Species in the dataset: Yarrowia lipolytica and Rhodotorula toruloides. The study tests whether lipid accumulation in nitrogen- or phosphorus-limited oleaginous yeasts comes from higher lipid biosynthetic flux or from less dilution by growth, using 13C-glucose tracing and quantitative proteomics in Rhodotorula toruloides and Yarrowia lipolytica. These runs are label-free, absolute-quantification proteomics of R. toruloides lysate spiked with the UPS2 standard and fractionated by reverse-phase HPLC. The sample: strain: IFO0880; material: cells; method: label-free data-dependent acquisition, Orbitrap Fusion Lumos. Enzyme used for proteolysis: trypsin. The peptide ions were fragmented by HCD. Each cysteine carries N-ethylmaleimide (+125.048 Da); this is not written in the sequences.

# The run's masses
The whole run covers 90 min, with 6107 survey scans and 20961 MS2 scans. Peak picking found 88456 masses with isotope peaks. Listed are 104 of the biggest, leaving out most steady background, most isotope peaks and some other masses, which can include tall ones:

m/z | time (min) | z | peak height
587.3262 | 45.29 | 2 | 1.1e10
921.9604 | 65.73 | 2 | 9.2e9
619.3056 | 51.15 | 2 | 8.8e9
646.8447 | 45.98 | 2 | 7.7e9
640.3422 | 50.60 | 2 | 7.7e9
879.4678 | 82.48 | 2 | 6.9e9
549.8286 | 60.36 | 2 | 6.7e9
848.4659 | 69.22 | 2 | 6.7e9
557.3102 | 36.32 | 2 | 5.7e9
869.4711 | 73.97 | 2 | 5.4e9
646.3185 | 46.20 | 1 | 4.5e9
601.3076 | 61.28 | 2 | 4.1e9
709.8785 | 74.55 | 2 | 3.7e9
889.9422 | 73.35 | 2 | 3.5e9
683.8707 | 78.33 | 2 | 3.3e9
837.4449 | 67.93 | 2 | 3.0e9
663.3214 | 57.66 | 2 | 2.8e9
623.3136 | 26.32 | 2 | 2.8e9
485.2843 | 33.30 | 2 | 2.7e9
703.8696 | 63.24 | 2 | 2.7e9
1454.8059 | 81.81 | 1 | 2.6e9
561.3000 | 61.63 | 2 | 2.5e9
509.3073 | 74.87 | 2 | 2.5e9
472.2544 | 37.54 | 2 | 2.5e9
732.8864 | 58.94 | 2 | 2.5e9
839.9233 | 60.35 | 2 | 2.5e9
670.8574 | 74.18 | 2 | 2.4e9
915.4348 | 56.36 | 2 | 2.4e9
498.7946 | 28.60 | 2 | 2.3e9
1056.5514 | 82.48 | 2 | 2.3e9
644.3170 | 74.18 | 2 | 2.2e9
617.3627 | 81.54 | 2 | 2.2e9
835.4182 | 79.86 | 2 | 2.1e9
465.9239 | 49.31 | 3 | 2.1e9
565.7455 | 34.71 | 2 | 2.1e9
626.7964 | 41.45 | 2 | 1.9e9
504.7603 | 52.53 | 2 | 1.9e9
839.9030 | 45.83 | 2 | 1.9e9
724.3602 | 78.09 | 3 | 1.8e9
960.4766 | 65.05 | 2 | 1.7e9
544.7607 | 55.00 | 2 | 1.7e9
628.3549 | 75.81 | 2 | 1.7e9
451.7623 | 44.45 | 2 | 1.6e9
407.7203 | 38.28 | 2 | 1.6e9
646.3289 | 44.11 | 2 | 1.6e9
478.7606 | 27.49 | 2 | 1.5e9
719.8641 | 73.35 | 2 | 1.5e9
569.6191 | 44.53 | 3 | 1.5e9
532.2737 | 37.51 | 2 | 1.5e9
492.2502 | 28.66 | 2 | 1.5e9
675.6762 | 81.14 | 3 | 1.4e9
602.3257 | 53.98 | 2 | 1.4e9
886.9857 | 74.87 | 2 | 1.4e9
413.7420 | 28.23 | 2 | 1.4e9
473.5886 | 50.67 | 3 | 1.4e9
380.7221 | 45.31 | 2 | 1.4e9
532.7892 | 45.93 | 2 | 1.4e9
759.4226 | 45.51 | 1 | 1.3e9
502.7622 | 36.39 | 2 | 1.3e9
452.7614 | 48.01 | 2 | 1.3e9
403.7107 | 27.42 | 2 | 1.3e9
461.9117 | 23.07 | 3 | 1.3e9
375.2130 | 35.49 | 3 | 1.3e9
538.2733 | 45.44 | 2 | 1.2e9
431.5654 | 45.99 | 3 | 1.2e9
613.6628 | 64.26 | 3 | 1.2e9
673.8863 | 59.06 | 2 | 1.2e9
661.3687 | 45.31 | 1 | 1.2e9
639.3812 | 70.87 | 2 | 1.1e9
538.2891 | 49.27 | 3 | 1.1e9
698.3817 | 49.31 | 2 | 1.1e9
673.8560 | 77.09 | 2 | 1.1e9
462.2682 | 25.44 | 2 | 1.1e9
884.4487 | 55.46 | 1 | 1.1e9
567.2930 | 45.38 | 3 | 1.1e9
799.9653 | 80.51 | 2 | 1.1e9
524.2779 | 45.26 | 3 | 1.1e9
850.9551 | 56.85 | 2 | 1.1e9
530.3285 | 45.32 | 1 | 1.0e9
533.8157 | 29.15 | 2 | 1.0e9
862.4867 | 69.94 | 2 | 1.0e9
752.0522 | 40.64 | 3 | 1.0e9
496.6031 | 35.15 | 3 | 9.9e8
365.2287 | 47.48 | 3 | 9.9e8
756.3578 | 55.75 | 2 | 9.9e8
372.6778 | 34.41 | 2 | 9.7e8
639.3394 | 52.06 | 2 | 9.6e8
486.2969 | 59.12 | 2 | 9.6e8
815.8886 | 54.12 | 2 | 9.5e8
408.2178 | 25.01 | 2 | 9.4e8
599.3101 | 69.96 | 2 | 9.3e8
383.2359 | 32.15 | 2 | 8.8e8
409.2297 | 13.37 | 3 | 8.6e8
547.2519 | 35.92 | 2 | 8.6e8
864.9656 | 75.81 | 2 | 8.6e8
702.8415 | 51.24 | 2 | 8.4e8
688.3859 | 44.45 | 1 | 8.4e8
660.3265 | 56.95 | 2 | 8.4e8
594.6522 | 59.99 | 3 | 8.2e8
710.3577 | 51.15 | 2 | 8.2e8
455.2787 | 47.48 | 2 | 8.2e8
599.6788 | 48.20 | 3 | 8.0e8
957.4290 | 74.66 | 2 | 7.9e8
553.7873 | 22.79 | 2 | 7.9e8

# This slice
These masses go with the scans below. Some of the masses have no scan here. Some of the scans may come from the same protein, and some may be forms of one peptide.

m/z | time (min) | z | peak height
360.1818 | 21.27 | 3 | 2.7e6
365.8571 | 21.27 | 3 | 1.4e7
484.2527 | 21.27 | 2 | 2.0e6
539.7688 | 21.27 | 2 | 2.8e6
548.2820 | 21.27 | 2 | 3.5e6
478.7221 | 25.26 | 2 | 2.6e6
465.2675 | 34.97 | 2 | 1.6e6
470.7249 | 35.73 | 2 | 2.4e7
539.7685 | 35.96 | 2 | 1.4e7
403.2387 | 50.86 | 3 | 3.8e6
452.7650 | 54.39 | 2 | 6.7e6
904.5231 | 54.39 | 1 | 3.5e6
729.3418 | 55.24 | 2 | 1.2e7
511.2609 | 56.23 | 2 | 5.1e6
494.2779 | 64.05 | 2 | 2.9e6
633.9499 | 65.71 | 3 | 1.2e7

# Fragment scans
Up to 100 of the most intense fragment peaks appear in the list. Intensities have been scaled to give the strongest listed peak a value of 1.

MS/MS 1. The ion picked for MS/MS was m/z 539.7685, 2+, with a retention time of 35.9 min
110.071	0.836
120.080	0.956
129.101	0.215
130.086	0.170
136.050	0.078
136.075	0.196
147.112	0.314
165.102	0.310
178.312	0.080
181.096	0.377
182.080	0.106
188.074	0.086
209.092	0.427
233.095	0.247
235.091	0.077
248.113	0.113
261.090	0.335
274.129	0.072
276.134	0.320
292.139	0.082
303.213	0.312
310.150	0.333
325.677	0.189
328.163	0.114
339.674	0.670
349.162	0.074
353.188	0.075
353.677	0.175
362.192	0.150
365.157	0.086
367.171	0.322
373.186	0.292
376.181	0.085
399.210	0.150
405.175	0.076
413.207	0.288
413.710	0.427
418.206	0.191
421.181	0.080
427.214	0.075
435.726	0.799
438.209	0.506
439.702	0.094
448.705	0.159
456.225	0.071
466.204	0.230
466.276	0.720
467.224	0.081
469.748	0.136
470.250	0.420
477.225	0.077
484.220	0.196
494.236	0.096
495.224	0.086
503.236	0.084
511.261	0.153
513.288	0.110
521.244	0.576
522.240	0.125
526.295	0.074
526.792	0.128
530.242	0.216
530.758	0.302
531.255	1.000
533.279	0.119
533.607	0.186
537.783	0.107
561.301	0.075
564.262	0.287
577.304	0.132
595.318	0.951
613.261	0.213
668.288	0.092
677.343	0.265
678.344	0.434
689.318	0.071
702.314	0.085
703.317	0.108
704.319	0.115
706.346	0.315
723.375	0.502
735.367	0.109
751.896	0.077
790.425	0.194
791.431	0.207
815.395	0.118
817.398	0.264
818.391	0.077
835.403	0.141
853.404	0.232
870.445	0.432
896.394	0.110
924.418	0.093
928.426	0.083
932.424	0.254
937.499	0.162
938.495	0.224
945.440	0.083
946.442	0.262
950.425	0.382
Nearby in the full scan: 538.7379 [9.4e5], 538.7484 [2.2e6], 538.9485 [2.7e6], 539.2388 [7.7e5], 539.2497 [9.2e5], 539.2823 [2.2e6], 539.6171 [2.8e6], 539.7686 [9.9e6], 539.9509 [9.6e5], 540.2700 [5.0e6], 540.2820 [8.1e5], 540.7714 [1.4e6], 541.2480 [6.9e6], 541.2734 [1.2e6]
What each peak is:
* 531.255 = precursor-NH3++
* 120.080 = immonium F
* 595.318 = y4
* 435.726 = y6++
* 466.276 = y3
* 723.375 = y5
* 870.445 = y6
* 209.092 = b2
* 181.096 = a2
* 276.134 = FQ internal
* 706.346 = y5-NH3
* 147.112 = y1
* 303.213 = y2
* 530.758 = precursor-H2O++
* 373.186 = PFQ internal
* 932.424 = b7
* 466.204 = b4-H2O
* 129.101 = y1-H2O
* 613.261 = b5
* 136.075 = immonium Y
* 484.220 = b4
* 353.677 = y5-NH3++
* 130.086 = y1-NH3
* 362.192 = y5++
* 577.304 = y4-H2O
* 328.163 = a3
* 405.175 = FQE internal
* 427.214 = y6-NH3++
* 353.188 = y5-H2O++
* 456.225 = a4
Suggested sequence: (pyro)-QPFQEYRK, probability 99%
From: BY PROTMAP: gi|647397094|emb|CDR39862.1| RHTO0S04e11056g1_1 [Rhodosporidium toruloides] (FGENESH: predicted gene_8.448, A0A0K3CJA5)
Likely also present: RQNAAHFLLSTNDK (3+, m/z 538.95): y3 376.181, b3 399.210, b4 470.250, y5 564.262, y6 677.343, b6 678.344, y7 790.425, y8 937.499, b8 938.495

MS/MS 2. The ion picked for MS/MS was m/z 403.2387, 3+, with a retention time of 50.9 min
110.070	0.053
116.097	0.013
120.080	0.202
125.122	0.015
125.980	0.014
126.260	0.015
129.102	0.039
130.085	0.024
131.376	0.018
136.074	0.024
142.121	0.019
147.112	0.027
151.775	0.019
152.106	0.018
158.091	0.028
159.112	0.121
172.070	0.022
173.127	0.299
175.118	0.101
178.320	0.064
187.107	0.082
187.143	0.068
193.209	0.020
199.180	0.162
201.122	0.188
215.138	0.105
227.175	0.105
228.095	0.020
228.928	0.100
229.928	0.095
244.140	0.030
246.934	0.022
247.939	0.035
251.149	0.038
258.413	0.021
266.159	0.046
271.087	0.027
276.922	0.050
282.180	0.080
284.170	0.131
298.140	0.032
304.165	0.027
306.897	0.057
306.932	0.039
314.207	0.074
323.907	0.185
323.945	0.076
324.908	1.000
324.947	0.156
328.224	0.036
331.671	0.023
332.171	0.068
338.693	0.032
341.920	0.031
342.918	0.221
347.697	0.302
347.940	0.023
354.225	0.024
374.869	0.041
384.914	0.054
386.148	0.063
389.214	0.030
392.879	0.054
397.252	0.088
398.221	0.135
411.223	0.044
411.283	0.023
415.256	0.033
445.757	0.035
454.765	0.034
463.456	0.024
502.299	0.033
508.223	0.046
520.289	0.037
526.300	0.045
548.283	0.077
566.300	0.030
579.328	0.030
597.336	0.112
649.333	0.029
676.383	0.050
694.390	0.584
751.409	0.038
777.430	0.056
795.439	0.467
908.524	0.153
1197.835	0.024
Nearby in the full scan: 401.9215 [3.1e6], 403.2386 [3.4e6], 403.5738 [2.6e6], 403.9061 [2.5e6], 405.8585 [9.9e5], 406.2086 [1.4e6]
What each peak is:
* 694.390 = y6
* 795.439 = y7
* 347.697 = y6++
* 908.524 = y8
* 398.221 = y7++
* 284.170 = y2
* 159.112 = a2
* 597.336 = y5
* 397.252 = y3
* 187.107 = b2
* 282.180 = b3-H2O
* 548.283 = PAELH internal
* 314.207 = SLI internal
* 777.430 = y7-H2O
* 110.070 = immonium H
* 676.383 = y6-H2O
* 266.159 = y2-H2O
* 526.300 = y4
* 411.223 = PAEL internal
* 129.102 = y1-H2O
* 328.224 = LIT internal
* 445.757 = y8-H2O++
* 454.765 = y8++
* 415.256 = SLIT internal
* 502.299 = y9-H2O++
* 298.140 = PAE internal
* 338.693 = y6-H2O++
* 579.328 = y5-H2O
* 389.214 = y7-H2O++
* 147.112 = y1
* 130.085 = y1-NH3
Suggested sequence: VSLITPAELHK, probability 99%
From: BY PROTMAP: gi|647397094|emb|CDR39862.1| RHTO0S04e11056g1_1 [Rhodosporidium toruloides] (FGENESH: predicted gene_8.448, A0A0K3CJA5)

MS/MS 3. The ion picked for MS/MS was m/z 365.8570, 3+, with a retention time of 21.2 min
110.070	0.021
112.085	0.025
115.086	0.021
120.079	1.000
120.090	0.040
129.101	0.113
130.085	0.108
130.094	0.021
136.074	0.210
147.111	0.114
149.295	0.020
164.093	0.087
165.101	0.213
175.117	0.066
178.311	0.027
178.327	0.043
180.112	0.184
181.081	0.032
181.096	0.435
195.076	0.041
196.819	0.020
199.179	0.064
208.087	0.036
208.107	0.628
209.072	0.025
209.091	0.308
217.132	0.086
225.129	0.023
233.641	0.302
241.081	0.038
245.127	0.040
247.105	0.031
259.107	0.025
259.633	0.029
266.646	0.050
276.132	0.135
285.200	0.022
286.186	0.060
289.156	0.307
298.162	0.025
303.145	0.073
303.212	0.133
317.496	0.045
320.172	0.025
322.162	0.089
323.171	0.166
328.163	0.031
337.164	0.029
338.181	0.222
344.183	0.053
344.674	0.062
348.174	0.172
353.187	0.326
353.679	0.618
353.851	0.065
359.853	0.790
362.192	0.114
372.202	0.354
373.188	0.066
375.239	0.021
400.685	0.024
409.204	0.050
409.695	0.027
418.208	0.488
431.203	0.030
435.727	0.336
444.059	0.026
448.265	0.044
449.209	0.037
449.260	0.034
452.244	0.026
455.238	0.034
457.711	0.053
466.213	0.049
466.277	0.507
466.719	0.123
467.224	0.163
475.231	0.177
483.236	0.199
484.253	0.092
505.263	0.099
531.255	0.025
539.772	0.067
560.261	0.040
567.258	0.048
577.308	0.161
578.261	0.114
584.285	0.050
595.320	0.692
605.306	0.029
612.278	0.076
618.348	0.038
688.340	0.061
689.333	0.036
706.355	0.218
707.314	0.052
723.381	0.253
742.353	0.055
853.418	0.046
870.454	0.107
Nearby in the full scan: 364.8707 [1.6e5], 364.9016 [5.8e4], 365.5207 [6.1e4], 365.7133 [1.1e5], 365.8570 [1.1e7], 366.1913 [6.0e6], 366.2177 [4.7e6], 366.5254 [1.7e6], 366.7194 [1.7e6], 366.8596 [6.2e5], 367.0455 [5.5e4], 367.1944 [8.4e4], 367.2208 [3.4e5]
Compared with scan 1, this peptide measures about 17.03 Da heavier. Shared peaks include that scan's y1, y2, y3, y4, y5, y5++, y6 and y6++.
What each peak is:
* 120.079 = immonium F
* 359.853 = precursor-H2O+++
* 595.320 = y4
* 208.107 = b2-H2O
* 353.679 = y5-NH3++
* 466.277 = y3
* 435.727 = y6++
* 353.187 = y5-H2O++
* 209.091 = b2-NH3
* 289.156 = y4-H2O++
* 233.641 = y3++
* 723.381 = y5
* 706.355 = y5-NH3
* 136.074 = immonium Y
* 483.236 = b4-H2O
* 475.231 = b7++
* 323.171 = y7+++
* 577.308 = y4-H2O
* 276.132 = FQ internal
* 303.212 = y2
* 466.719 = b7-NH3++
* 147.111 = y1
* 362.192 = y5++
* 129.101 = y1-H2O
* 130.085 = y1-NH3
* 870.454 = y6
* 484.253 = y7++
* 217.132 = PF-CO internal
* 612.278 = b5-H2O
* 373.188 = b3
* 286.186 = y2-NH3
* 853.418 = y6-NH3
* 448.265 = y3-H2O
* 245.127 = PF internal
* 298.162 = y4++
* 320.172 = YR internal
* 225.129 = y3-NH3++
Suggested sequence: QPFQEYRK, probability 99%
From: BY PROTMAP: gi|647397094|emb|CDR39862.1| RHTO0S04e11056g1_1 [Rhodosporidium toruloides] (FGENESH: predicted gene_8.448, A0A0K3CJA5)

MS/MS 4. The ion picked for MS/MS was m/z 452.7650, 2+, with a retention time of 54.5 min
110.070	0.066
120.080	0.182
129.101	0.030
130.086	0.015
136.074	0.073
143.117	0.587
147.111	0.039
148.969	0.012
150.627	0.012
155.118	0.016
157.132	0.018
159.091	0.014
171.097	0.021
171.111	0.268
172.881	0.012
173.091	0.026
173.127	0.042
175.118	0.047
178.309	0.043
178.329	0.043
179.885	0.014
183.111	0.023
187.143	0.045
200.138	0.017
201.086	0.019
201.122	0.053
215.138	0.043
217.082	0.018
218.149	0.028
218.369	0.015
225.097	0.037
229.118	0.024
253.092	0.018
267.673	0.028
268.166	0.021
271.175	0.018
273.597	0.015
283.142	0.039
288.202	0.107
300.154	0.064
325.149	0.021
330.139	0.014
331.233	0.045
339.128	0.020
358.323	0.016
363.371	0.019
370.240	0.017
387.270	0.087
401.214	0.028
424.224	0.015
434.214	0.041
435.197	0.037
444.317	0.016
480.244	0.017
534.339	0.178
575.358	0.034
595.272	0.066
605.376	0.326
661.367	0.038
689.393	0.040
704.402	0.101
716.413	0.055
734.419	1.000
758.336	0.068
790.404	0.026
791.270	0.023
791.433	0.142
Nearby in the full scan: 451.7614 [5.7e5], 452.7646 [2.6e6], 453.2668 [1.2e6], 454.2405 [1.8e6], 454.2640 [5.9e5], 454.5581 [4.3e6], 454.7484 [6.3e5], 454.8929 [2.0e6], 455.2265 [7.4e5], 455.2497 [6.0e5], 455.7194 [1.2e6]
What each peak is:
* 734.419 = y6
* 143.117 = a2
* 605.376 = y5
* 171.111 = b2
* 120.080 = immonium F
* 534.339 = y4
* 288.202 = y2
* 387.270 = y3
* 300.154 = b3
* 716.413 = y6-H2O
* 201.122 = VE-CO internal
* 175.118 = y1
* 267.673 = y4++
* 173.091 = EA-CO internal
* 229.118 = VE internal
* 201.086 = EA internal
* 271.175 = y2-NH3
* 370.240 = y3-NH3
Suggested sequence: AVEAFVLR, probability 95%
From: Conserved oligomeric Golgi complex subunit 5 (FGENESH: predicted gene_11.326, A0A0K3CJW8)

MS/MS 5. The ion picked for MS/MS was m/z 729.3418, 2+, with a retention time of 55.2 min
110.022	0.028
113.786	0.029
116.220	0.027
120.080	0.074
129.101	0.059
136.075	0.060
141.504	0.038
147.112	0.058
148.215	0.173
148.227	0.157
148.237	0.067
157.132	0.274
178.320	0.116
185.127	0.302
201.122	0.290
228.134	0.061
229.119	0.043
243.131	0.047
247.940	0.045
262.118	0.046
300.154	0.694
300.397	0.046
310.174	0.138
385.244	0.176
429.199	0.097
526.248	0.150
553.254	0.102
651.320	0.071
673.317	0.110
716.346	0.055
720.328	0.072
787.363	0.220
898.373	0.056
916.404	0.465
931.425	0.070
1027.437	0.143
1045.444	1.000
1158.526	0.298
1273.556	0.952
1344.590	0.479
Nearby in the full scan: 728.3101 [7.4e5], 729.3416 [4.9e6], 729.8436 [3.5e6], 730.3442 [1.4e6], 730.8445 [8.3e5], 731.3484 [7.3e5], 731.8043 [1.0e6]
What each peak is:
* 1045.444 = y8
* 1273.556 = y10
* 300.154 = b3
* 1344.590 = y11
* 916.404 = y7
* 185.127 = b2
* 1158.526 = y9
* 201.122 = DI-CO internal
* 157.132 = a2
* 787.363 = y6
* 526.248 = y4
* 1027.437 = y8-H2O
* 310.174 = y2
* 673.317 = y5
* 429.199 = ADIE internal
* 120.080 = immonium F
* 720.328 = precursor-H2O++
* 136.075 = immonium Y
* 129.101 = y1-H2O
* 147.112 = y1
* 243.131 = IE internal
* 262.118 = NF internal
* 229.119 = DI internal
Suggested sequence: IADIEENFSEYK, probability 99%
From: BY PROTMAP: gi|647397094|emb|CDR39862.1| RHTO0S04e11056g1_1 [Rhodosporidium toruloides] (FGENESH: predicted gene_8.448, A0A0K3CJA5)

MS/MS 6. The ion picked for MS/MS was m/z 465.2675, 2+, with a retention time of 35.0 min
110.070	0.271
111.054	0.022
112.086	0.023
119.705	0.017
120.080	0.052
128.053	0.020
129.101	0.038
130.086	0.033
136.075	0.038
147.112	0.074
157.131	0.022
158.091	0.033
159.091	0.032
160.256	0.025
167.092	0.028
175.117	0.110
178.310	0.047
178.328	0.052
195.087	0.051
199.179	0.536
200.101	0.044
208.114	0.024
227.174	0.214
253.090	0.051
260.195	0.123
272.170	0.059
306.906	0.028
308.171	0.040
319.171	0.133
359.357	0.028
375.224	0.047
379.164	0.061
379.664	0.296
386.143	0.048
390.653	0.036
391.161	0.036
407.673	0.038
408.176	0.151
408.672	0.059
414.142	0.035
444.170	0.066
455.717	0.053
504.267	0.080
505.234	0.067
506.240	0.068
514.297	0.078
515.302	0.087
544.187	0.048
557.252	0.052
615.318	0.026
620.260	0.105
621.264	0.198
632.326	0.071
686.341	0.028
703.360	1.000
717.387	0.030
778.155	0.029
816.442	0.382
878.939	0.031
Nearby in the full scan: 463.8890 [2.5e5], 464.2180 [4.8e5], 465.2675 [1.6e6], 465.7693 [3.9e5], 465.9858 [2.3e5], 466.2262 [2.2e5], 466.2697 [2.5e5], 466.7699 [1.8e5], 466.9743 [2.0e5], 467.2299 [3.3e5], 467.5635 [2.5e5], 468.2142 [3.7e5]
What each peak is:
* 703.360 = y6
* 199.179 = a2
* 816.442 = y7
* 227.174 = b2
* 260.195 = y2
* 504.267 = y4
* 147.112 = y1
* 632.326 = y5
* 444.170 = AQED internal
* 375.224 = y3
* 200.101 = AQ internal
* 129.101 = y1-H2O
* 130.086 = y1-NH3
* 686.341 = y6-NH3
Suggested sequence: ILAQEDLK, probability 99%
From: BY PROTMAP: gi|472581657|gb|EMS19380.1| cell division control protein Cdc25 [Rhodosporidium toruloides NP11] gi|647398380|emb|CDR42239.1| RHTO0S06e11364g1_1 [Rhodosporidium toruloides] (FGENESH: predicted gene_3.636, A0A0K3C9C3)

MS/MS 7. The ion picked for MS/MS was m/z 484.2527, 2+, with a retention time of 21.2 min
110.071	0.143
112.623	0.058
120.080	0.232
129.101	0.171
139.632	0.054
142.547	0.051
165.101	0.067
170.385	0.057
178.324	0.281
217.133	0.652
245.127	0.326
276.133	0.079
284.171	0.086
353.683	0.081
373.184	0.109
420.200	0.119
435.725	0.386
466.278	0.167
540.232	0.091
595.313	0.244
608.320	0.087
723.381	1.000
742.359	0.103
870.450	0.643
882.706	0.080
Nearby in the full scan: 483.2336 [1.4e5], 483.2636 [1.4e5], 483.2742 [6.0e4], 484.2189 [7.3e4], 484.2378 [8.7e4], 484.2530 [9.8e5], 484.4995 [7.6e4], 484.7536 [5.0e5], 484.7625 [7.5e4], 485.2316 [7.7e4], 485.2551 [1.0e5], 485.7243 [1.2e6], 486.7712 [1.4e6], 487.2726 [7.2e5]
Compared with scan 3, this peptide measures about 128.06 Da lighter. The two peak together, so the shorter may have broken off the longer in the ion source. Recurring here: that scan's y3, y4, y5, y6 and y6++. Shifted by that mass: scan 3's b3 to 245.127 (b2 here).
What each peak is:
* 723.381 = y5
* 217.133 = a2
* 870.450 = y6
* 435.725 = y6++
* 245.127 = b2
* 595.313 = y4
* 120.080 = immonium F
* 129.101 = y1-H2O
* 466.278 = y3
* 373.184 = b3
* 353.683 = y5-NH3++
* 276.133 = FQ internal
Suggested sequence: PFQEYRK, probability 95%
From: BY PROTMAP: gi|647397094|emb|CDR39862.1| RHTO0S04e11056g1_1 [Rhodosporidium toruloides] (FGENESH: predicted gene_8.448, A0A0K3CJA5)

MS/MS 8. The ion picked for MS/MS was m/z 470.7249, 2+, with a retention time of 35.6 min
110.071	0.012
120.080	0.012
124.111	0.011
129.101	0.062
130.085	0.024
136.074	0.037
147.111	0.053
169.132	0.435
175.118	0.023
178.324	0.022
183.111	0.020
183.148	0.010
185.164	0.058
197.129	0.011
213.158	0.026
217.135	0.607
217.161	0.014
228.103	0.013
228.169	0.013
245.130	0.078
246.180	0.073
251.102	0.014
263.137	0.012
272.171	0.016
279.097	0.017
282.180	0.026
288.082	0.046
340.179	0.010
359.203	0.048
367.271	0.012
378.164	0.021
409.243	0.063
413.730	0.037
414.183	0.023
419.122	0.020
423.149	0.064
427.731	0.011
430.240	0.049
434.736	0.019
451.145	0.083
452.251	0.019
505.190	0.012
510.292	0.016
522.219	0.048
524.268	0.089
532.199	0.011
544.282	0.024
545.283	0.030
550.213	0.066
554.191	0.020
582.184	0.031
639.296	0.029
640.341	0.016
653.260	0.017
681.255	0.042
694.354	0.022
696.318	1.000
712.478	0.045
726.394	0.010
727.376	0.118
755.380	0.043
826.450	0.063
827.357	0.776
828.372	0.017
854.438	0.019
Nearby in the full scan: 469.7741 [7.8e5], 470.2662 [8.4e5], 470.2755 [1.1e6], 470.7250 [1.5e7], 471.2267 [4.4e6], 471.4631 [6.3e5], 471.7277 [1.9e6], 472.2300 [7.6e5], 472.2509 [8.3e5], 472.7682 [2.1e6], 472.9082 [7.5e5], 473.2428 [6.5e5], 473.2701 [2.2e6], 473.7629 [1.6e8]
What each peak is:
* 696.318 = y6
* 827.357 = y7
* 217.135 = a2
* 524.268 = y4
* 451.145 = GDDY internal
* 245.130 = b2
* 246.180 = y2
* 409.243 = y3
* 129.101 = y1-H2O
* 147.111 = y1
* 288.082 = GDD internal
* 136.074 = immonium Y
* 639.296 = y5
* 130.085 = y1-NH3
* 414.183 = y7++
* 378.164 = DYV internal
* 419.122 = MGDD internal
* 279.097 = DY internal
* 251.102 = DY-CO internal
* 228.169 = y2-H2O
* 263.137 = YV internal
* 532.199 = b5
Suggested sequence: IMGDDYVK, probability 99%
From: a variant or close relative of Succinate dehydrogenase assembly factor 3 (FGENESH: predicted gene_15.130, A0A0K3CPS8)

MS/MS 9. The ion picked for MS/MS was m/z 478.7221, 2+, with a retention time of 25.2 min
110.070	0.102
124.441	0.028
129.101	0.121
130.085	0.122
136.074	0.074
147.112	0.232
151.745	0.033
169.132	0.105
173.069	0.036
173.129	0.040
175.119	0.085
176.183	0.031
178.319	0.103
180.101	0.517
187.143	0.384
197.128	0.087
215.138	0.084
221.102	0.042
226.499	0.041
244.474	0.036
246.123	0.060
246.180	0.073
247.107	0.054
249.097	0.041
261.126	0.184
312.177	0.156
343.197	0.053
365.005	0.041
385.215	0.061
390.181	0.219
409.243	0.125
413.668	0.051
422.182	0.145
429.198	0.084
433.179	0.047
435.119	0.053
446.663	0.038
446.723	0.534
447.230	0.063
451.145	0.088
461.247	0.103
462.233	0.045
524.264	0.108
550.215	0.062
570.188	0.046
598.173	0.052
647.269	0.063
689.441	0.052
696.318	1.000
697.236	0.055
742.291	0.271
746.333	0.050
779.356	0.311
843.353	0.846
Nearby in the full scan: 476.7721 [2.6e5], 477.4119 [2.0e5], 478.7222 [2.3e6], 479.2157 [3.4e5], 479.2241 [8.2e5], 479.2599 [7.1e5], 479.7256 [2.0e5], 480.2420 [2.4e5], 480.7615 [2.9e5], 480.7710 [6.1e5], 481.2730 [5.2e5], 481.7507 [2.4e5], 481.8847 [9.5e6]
Relative to scan 8, the neutral mass is about 15.99 Da heavier. Shared peaks include that scan's y1, y2, y3, y4 and y6. Moved by the same mass, divided by the ion's charge: that scan's b2 to 261.126, y7 to 843.353, y7++ to 422.182.
What each peak is:
* 696.318 = y6
* 843.353 = y7
* 446.723 = precursor-CH4SO++
* 779.356 = y7-CH4SO
* 147.112 = y1
* 390.181 = y7-CH4SO++
* 261.126 = b2
* 422.182 = y7++
* 409.243 = y3
* 130.085 = y1-NH3
* 129.101 = y1-H2O
* 524.264 = y4
* 451.145 = GDDY internal
* 197.128 = b2-CH4SO
* 136.074 = immonium Y
* 246.180 = y2
* 647.269 = b6-CH4SO
* 435.119 = M(ox)GDD internal
* 413.668 = y7-NH3++
* 746.333 = b7-CH4SO
Suggested sequence: IM(ox)GDDYVK, probability 99%
From: a variant or close relative of Succinate dehydrogenase assembly factor 3 (FGENESH: predicted gene_15.130, A0A0K3CPS8)

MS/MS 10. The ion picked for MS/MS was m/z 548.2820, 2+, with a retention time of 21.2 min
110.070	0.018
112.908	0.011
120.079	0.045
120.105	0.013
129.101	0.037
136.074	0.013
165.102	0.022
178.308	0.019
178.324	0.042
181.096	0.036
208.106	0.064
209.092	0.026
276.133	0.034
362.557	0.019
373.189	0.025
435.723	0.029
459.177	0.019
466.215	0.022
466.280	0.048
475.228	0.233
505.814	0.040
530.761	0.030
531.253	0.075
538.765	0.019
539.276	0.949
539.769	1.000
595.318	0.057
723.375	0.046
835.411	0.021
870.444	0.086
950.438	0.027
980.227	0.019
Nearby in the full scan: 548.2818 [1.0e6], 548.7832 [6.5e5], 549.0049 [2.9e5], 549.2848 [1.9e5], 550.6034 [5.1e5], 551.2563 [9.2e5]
The same neutral mass as scan 3, at another charge and at about the same time. Shared peaks include scan 3's b3, b7++, y3, y4, y5, y6 and y6++.
What each peak is:
* 539.769 = precursor-NH3++
* 539.276 = precursor-H2O++
* 475.228 = b7++
* 870.444 = y6
* 208.106 = b2-H2O
* 595.318 = y4
* 466.280 = y3
* 723.375 = y5
* 120.079 = immonium F
* 129.101 = y1-H2O
* 276.133 = FQ internal
* 435.723 = y6++
* 209.092 = b2-NH3
* 373.189 = b3
* 136.074 = immonium Y
Suggested sequence: QPFQEYRK, probability 99%
From: BY PROTMAP: gi|647397094|emb|CDR39862.1| RHTO0S04e11056g1_1 [Rhodosporidium toruloides] (FGENESH: predicted gene_8.448, A0A0K3CJA5)

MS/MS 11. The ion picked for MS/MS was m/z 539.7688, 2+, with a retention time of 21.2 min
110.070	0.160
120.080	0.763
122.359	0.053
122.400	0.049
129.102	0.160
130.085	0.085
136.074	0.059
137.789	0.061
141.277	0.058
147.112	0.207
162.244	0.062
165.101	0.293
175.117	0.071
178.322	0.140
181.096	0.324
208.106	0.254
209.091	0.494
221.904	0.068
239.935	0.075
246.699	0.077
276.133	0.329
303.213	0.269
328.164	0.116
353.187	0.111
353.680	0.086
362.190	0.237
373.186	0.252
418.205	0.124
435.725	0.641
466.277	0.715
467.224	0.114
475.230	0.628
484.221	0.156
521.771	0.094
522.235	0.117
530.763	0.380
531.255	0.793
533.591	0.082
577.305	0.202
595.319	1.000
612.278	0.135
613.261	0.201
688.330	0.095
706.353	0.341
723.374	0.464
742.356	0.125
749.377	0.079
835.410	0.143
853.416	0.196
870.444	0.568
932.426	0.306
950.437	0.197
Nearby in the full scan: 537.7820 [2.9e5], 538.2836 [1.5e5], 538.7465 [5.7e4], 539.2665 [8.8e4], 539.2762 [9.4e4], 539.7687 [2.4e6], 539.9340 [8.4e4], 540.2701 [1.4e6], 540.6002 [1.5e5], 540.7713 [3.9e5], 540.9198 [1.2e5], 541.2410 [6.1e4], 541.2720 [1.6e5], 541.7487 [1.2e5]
The same precursor as scan 1, but 15 min earlier. The peaks in common include that scan's y1, y2, y3, y4, y5, y5++, y6 and y6++.
What each peak is:
* 595.319 = y4
* 531.255 = precursor-NH3++
* 120.080 = immonium F
* 466.277 = y3
* 435.725 = y6++
* 870.444 = y6
* 209.091 = b2
* 723.374 = y5
* 530.763 = precursor-H2O++
* 706.353 = y5-NH3
* 276.133 = FQ internal
* 181.096 = a2
* 932.426 = b7
* 303.213 = y2
* 373.186 = PFQ internal
* 362.190 = y5++
* 147.112 = y1
* 577.305 = y4-H2O
* 613.261 = b5
* 853.416 = y6-NH3
* 129.102 = y1-H2O
* 484.221 = b4
* 328.164 = a3
* 353.187 = y5-H2O++
* 353.680 = y5-NH3++
* 130.085 = y1-NH3
* 136.074 = immonium Y
Suggested sequence: (pyro)-QPFQEYRK, probability 99%
From: BY PROTMAP: gi|647397094|emb|CDR39862.1| RHTO0S04e11056g1_1 [Rhodosporidium toruloides] (FGENESH: predicted gene_8.448, A0A0K3CJA5)

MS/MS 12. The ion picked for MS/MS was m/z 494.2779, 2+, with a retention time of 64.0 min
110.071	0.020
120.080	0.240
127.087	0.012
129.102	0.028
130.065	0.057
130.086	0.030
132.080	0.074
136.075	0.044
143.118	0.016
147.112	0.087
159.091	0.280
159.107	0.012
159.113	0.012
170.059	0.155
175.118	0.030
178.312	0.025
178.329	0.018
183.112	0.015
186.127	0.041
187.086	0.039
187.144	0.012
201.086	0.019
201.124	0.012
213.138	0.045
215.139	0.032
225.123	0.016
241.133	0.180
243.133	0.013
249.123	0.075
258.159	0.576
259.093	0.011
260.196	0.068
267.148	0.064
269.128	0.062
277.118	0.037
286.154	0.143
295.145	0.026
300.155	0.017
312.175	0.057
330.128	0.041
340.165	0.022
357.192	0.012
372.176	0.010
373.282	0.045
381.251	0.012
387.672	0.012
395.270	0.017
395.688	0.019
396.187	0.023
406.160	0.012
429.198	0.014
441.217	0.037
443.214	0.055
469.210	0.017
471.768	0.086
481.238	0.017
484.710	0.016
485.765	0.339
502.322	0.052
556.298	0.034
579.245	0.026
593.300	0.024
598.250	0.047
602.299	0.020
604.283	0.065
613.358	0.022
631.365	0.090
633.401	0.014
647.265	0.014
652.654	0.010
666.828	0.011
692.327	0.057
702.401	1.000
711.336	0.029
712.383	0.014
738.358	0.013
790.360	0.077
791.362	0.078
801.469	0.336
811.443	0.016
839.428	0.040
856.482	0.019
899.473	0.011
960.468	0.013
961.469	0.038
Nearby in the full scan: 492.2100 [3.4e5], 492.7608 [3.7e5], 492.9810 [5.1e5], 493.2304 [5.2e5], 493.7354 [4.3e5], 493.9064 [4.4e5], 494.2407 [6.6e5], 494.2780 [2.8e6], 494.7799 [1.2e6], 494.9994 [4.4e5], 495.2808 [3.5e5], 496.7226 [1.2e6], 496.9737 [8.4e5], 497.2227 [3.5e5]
What each peak is:
* 702.401 = y6
* 258.159 = a2
* 485.765 = precursor-NH3++
* 801.469 = y7
* 159.091 = immonium W
* 286.154 = b2
* 631.365 = y5
* 147.112 = y1
* 260.196 = y2
* 443.214 = AEEL internal
* 502.322 = y4
* 373.282 = y3
* 330.128 = AEE internal
* 215.139 = EL-CO internal
* 130.086 = y1-NH3
* 129.102 = y1-H2O
* 613.358 = y5-H2O
* 201.086 = AE internal
* 300.155 = VAE internal
* 225.123 = EL-H2O internal
* 429.198 = VAEE internal
* 243.133 = EL internal
* 357.192 = b3
* 259.093 = EE internal
* 372.176 = EEL internal
Suggested sequence: WVAEELLK, probability 99%
From: BY PROTMAP: gi|647399992|emb|CDR45043.1| RHTO0S10e04456g1_1 [Rhodosporidium toruloides] (FGENESH: predicted gene_6.222, A0A0K3CCG6)

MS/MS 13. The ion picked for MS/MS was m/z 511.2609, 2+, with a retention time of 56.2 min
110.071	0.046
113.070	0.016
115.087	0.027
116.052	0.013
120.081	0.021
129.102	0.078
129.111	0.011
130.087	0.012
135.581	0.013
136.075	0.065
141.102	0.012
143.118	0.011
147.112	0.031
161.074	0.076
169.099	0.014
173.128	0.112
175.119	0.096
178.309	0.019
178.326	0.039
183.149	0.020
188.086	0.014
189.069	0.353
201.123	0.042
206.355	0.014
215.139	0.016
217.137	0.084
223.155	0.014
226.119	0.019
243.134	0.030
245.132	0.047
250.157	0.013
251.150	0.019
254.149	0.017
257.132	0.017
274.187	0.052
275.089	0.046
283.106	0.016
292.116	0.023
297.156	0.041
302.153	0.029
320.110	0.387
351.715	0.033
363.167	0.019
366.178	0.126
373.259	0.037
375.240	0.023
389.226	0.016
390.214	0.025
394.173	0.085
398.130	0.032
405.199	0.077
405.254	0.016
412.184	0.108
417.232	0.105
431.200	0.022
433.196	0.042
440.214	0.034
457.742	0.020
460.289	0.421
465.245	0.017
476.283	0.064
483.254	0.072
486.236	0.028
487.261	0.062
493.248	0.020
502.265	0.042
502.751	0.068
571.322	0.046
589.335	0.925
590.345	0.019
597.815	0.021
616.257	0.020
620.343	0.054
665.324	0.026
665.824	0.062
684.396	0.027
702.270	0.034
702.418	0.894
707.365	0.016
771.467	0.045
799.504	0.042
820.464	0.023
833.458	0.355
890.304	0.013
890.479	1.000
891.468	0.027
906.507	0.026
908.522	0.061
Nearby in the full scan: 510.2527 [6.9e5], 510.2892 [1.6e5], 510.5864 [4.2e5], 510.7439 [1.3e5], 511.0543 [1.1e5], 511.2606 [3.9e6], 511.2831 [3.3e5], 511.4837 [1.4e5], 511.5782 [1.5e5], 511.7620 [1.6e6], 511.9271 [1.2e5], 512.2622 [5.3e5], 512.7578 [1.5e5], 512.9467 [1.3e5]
What each peak is:
* 890.479 = y8
* 589.335 = y5
* 702.418 = y6
* 460.289 = y4
* 320.110 = b3
* 833.458 = y7
* 189.069 = b2
* 417.232 = y7++
* 175.119 = y1
* 217.137 = ML-CO internal
* 405.199 = a4
* 161.074 = a2
* 502.751 = precursor-NH3++
* 274.187 = y2
* 245.132 = ML internal
* 571.322 = y5-H2O
* 433.196 = b4
* 373.259 = y3
* 351.715 = y6++
* 243.134 = LE internal
* 302.153 = GML internal
* 292.116 = a3
* 431.200 = GMLE internal
* 215.139 = LE-CO internal
Suggested sequence: MGMLESVVR, probability 99%
From: Conserved oligomeric Golgi complex subunit 5 (FGENESH: predicted gene_11.326, A0A0K3CJW8)

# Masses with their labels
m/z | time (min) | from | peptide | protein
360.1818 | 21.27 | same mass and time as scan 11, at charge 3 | (pyro)-QPFQEYRK | BY PROTMAP: gi|647397094|emb|CDR39862.1| RHTO0S04e11056g1_1 [Rhodosporidium toruloides] (A0A0K3CJA5)
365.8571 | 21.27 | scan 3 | QPFQEYRK | BY PROTMAP: gi|647397094|emb|CDR39862.1| RHTO0S04e11056g1_1 [Rhodosporidium toruloides] (A0A0K3CJA5)
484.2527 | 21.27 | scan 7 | PFQEYRK | BY PROTMAP: gi|647397094|emb|CDR39862.1| RHTO0S04e11056g1_1 [Rhodosporidium toruloides] (A0A0K3CJA5)
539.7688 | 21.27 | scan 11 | (pyro)-QPFQEYRK | BY PROTMAP: gi|647397094|emb|CDR39862.1| RHTO0S04e11056g1_1 [Rhodosporidium toruloides] (A0A0K3CJA5)
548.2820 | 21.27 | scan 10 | QPFQEYRK | BY PROTMAP: gi|647397094|emb|CDR39862.1| RHTO0S04e11056g1_1 [Rhodosporidium toruloides] (A0A0K3CJA5)
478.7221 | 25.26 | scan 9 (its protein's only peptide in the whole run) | IM(ox)GDDYVK | a variant or close relative of Succinate dehydrogenase assembly factor 3 (A0A0K3CPS8) (rests on one peptide)
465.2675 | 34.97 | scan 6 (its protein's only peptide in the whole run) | ILAQEDLK | BY PROTMAP: gi|472581657|gb|EMS19380.1| cell division control protein Cdc25 [Rhodosporidium toruloides NP11] gi|647398380|emb|CDR42239.1| RHTO0S06e11364g1_1 [Rhodosporidium toruloides] (A0A0K3C9C3) (rests on one peptide)
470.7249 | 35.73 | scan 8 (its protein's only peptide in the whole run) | IMGDDYVK | a variant or close relative of Succinate dehydrogenase assembly factor 3 (A0A0K3CPS8) (rests on one peptide)
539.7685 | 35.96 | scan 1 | (pyro)-QPFQEYRK | BY PROTMAP: gi|647397094|emb|CDR39862.1| RHTO0S04e11056g1_1 [Rhodosporidium toruloides] (A0A0K3CJA5)
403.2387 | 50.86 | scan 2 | VSLITPAELHK | BY PROTMAP: gi|647397094|emb|CDR39862.1| RHTO0S04e11056g1_1 [Rhodosporidium toruloides] (A0A0K3CJA5)
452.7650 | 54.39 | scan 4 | AVEAFVLR | Conserved oligomeric Golgi complex subunit 5 (A0A0K3CJW8)
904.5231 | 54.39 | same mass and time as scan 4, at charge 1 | AVEAFVLR | Conserved oligomeric Golgi complex subunit 5 (A0A0K3CJW8)
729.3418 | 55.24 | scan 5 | IADIEENFSEYK | BY PROTMAP: gi|647397094|emb|CDR39862.1| RHTO0S04e11056g1_1 [Rhodosporidium toruloides] (A0A0K3CJA5)
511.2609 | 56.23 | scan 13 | MGMLESVVR | Conserved oligomeric Golgi complex subunit 5 (A0A0K3CJW8)
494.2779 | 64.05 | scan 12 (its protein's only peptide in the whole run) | WVAEELLK | BY PROTMAP: gi|647399992|emb|CDR45043.1| RHTO0S10e04456g1_1 [Rhodosporidium toruloides] (A0A0K3CCG6) (rests on one peptide)
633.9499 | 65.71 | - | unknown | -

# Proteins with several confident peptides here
- Scans 1, 2, 3, 5, 7, 10 and 11: 4 peptides of BY PROTMAP: gi|647397094|emb|CDR39862.1| RHTO0S04e11056g1_1 [Rhodosporidium toruloides] (FGENESH: predicted gene_8.448, A0A0K3CJA5). These scans cover residues 29-39, 65-72 and 203-214 of its 368 residues.
- Scans 4 and 13: 2 peptides of Conserved oligomeric Golgi complex subunit 5 (FGENESH: predicted gene_11.326, A0A0K3CJW8). These scans cover residues 555-562 and 835-843 of its 887 residues.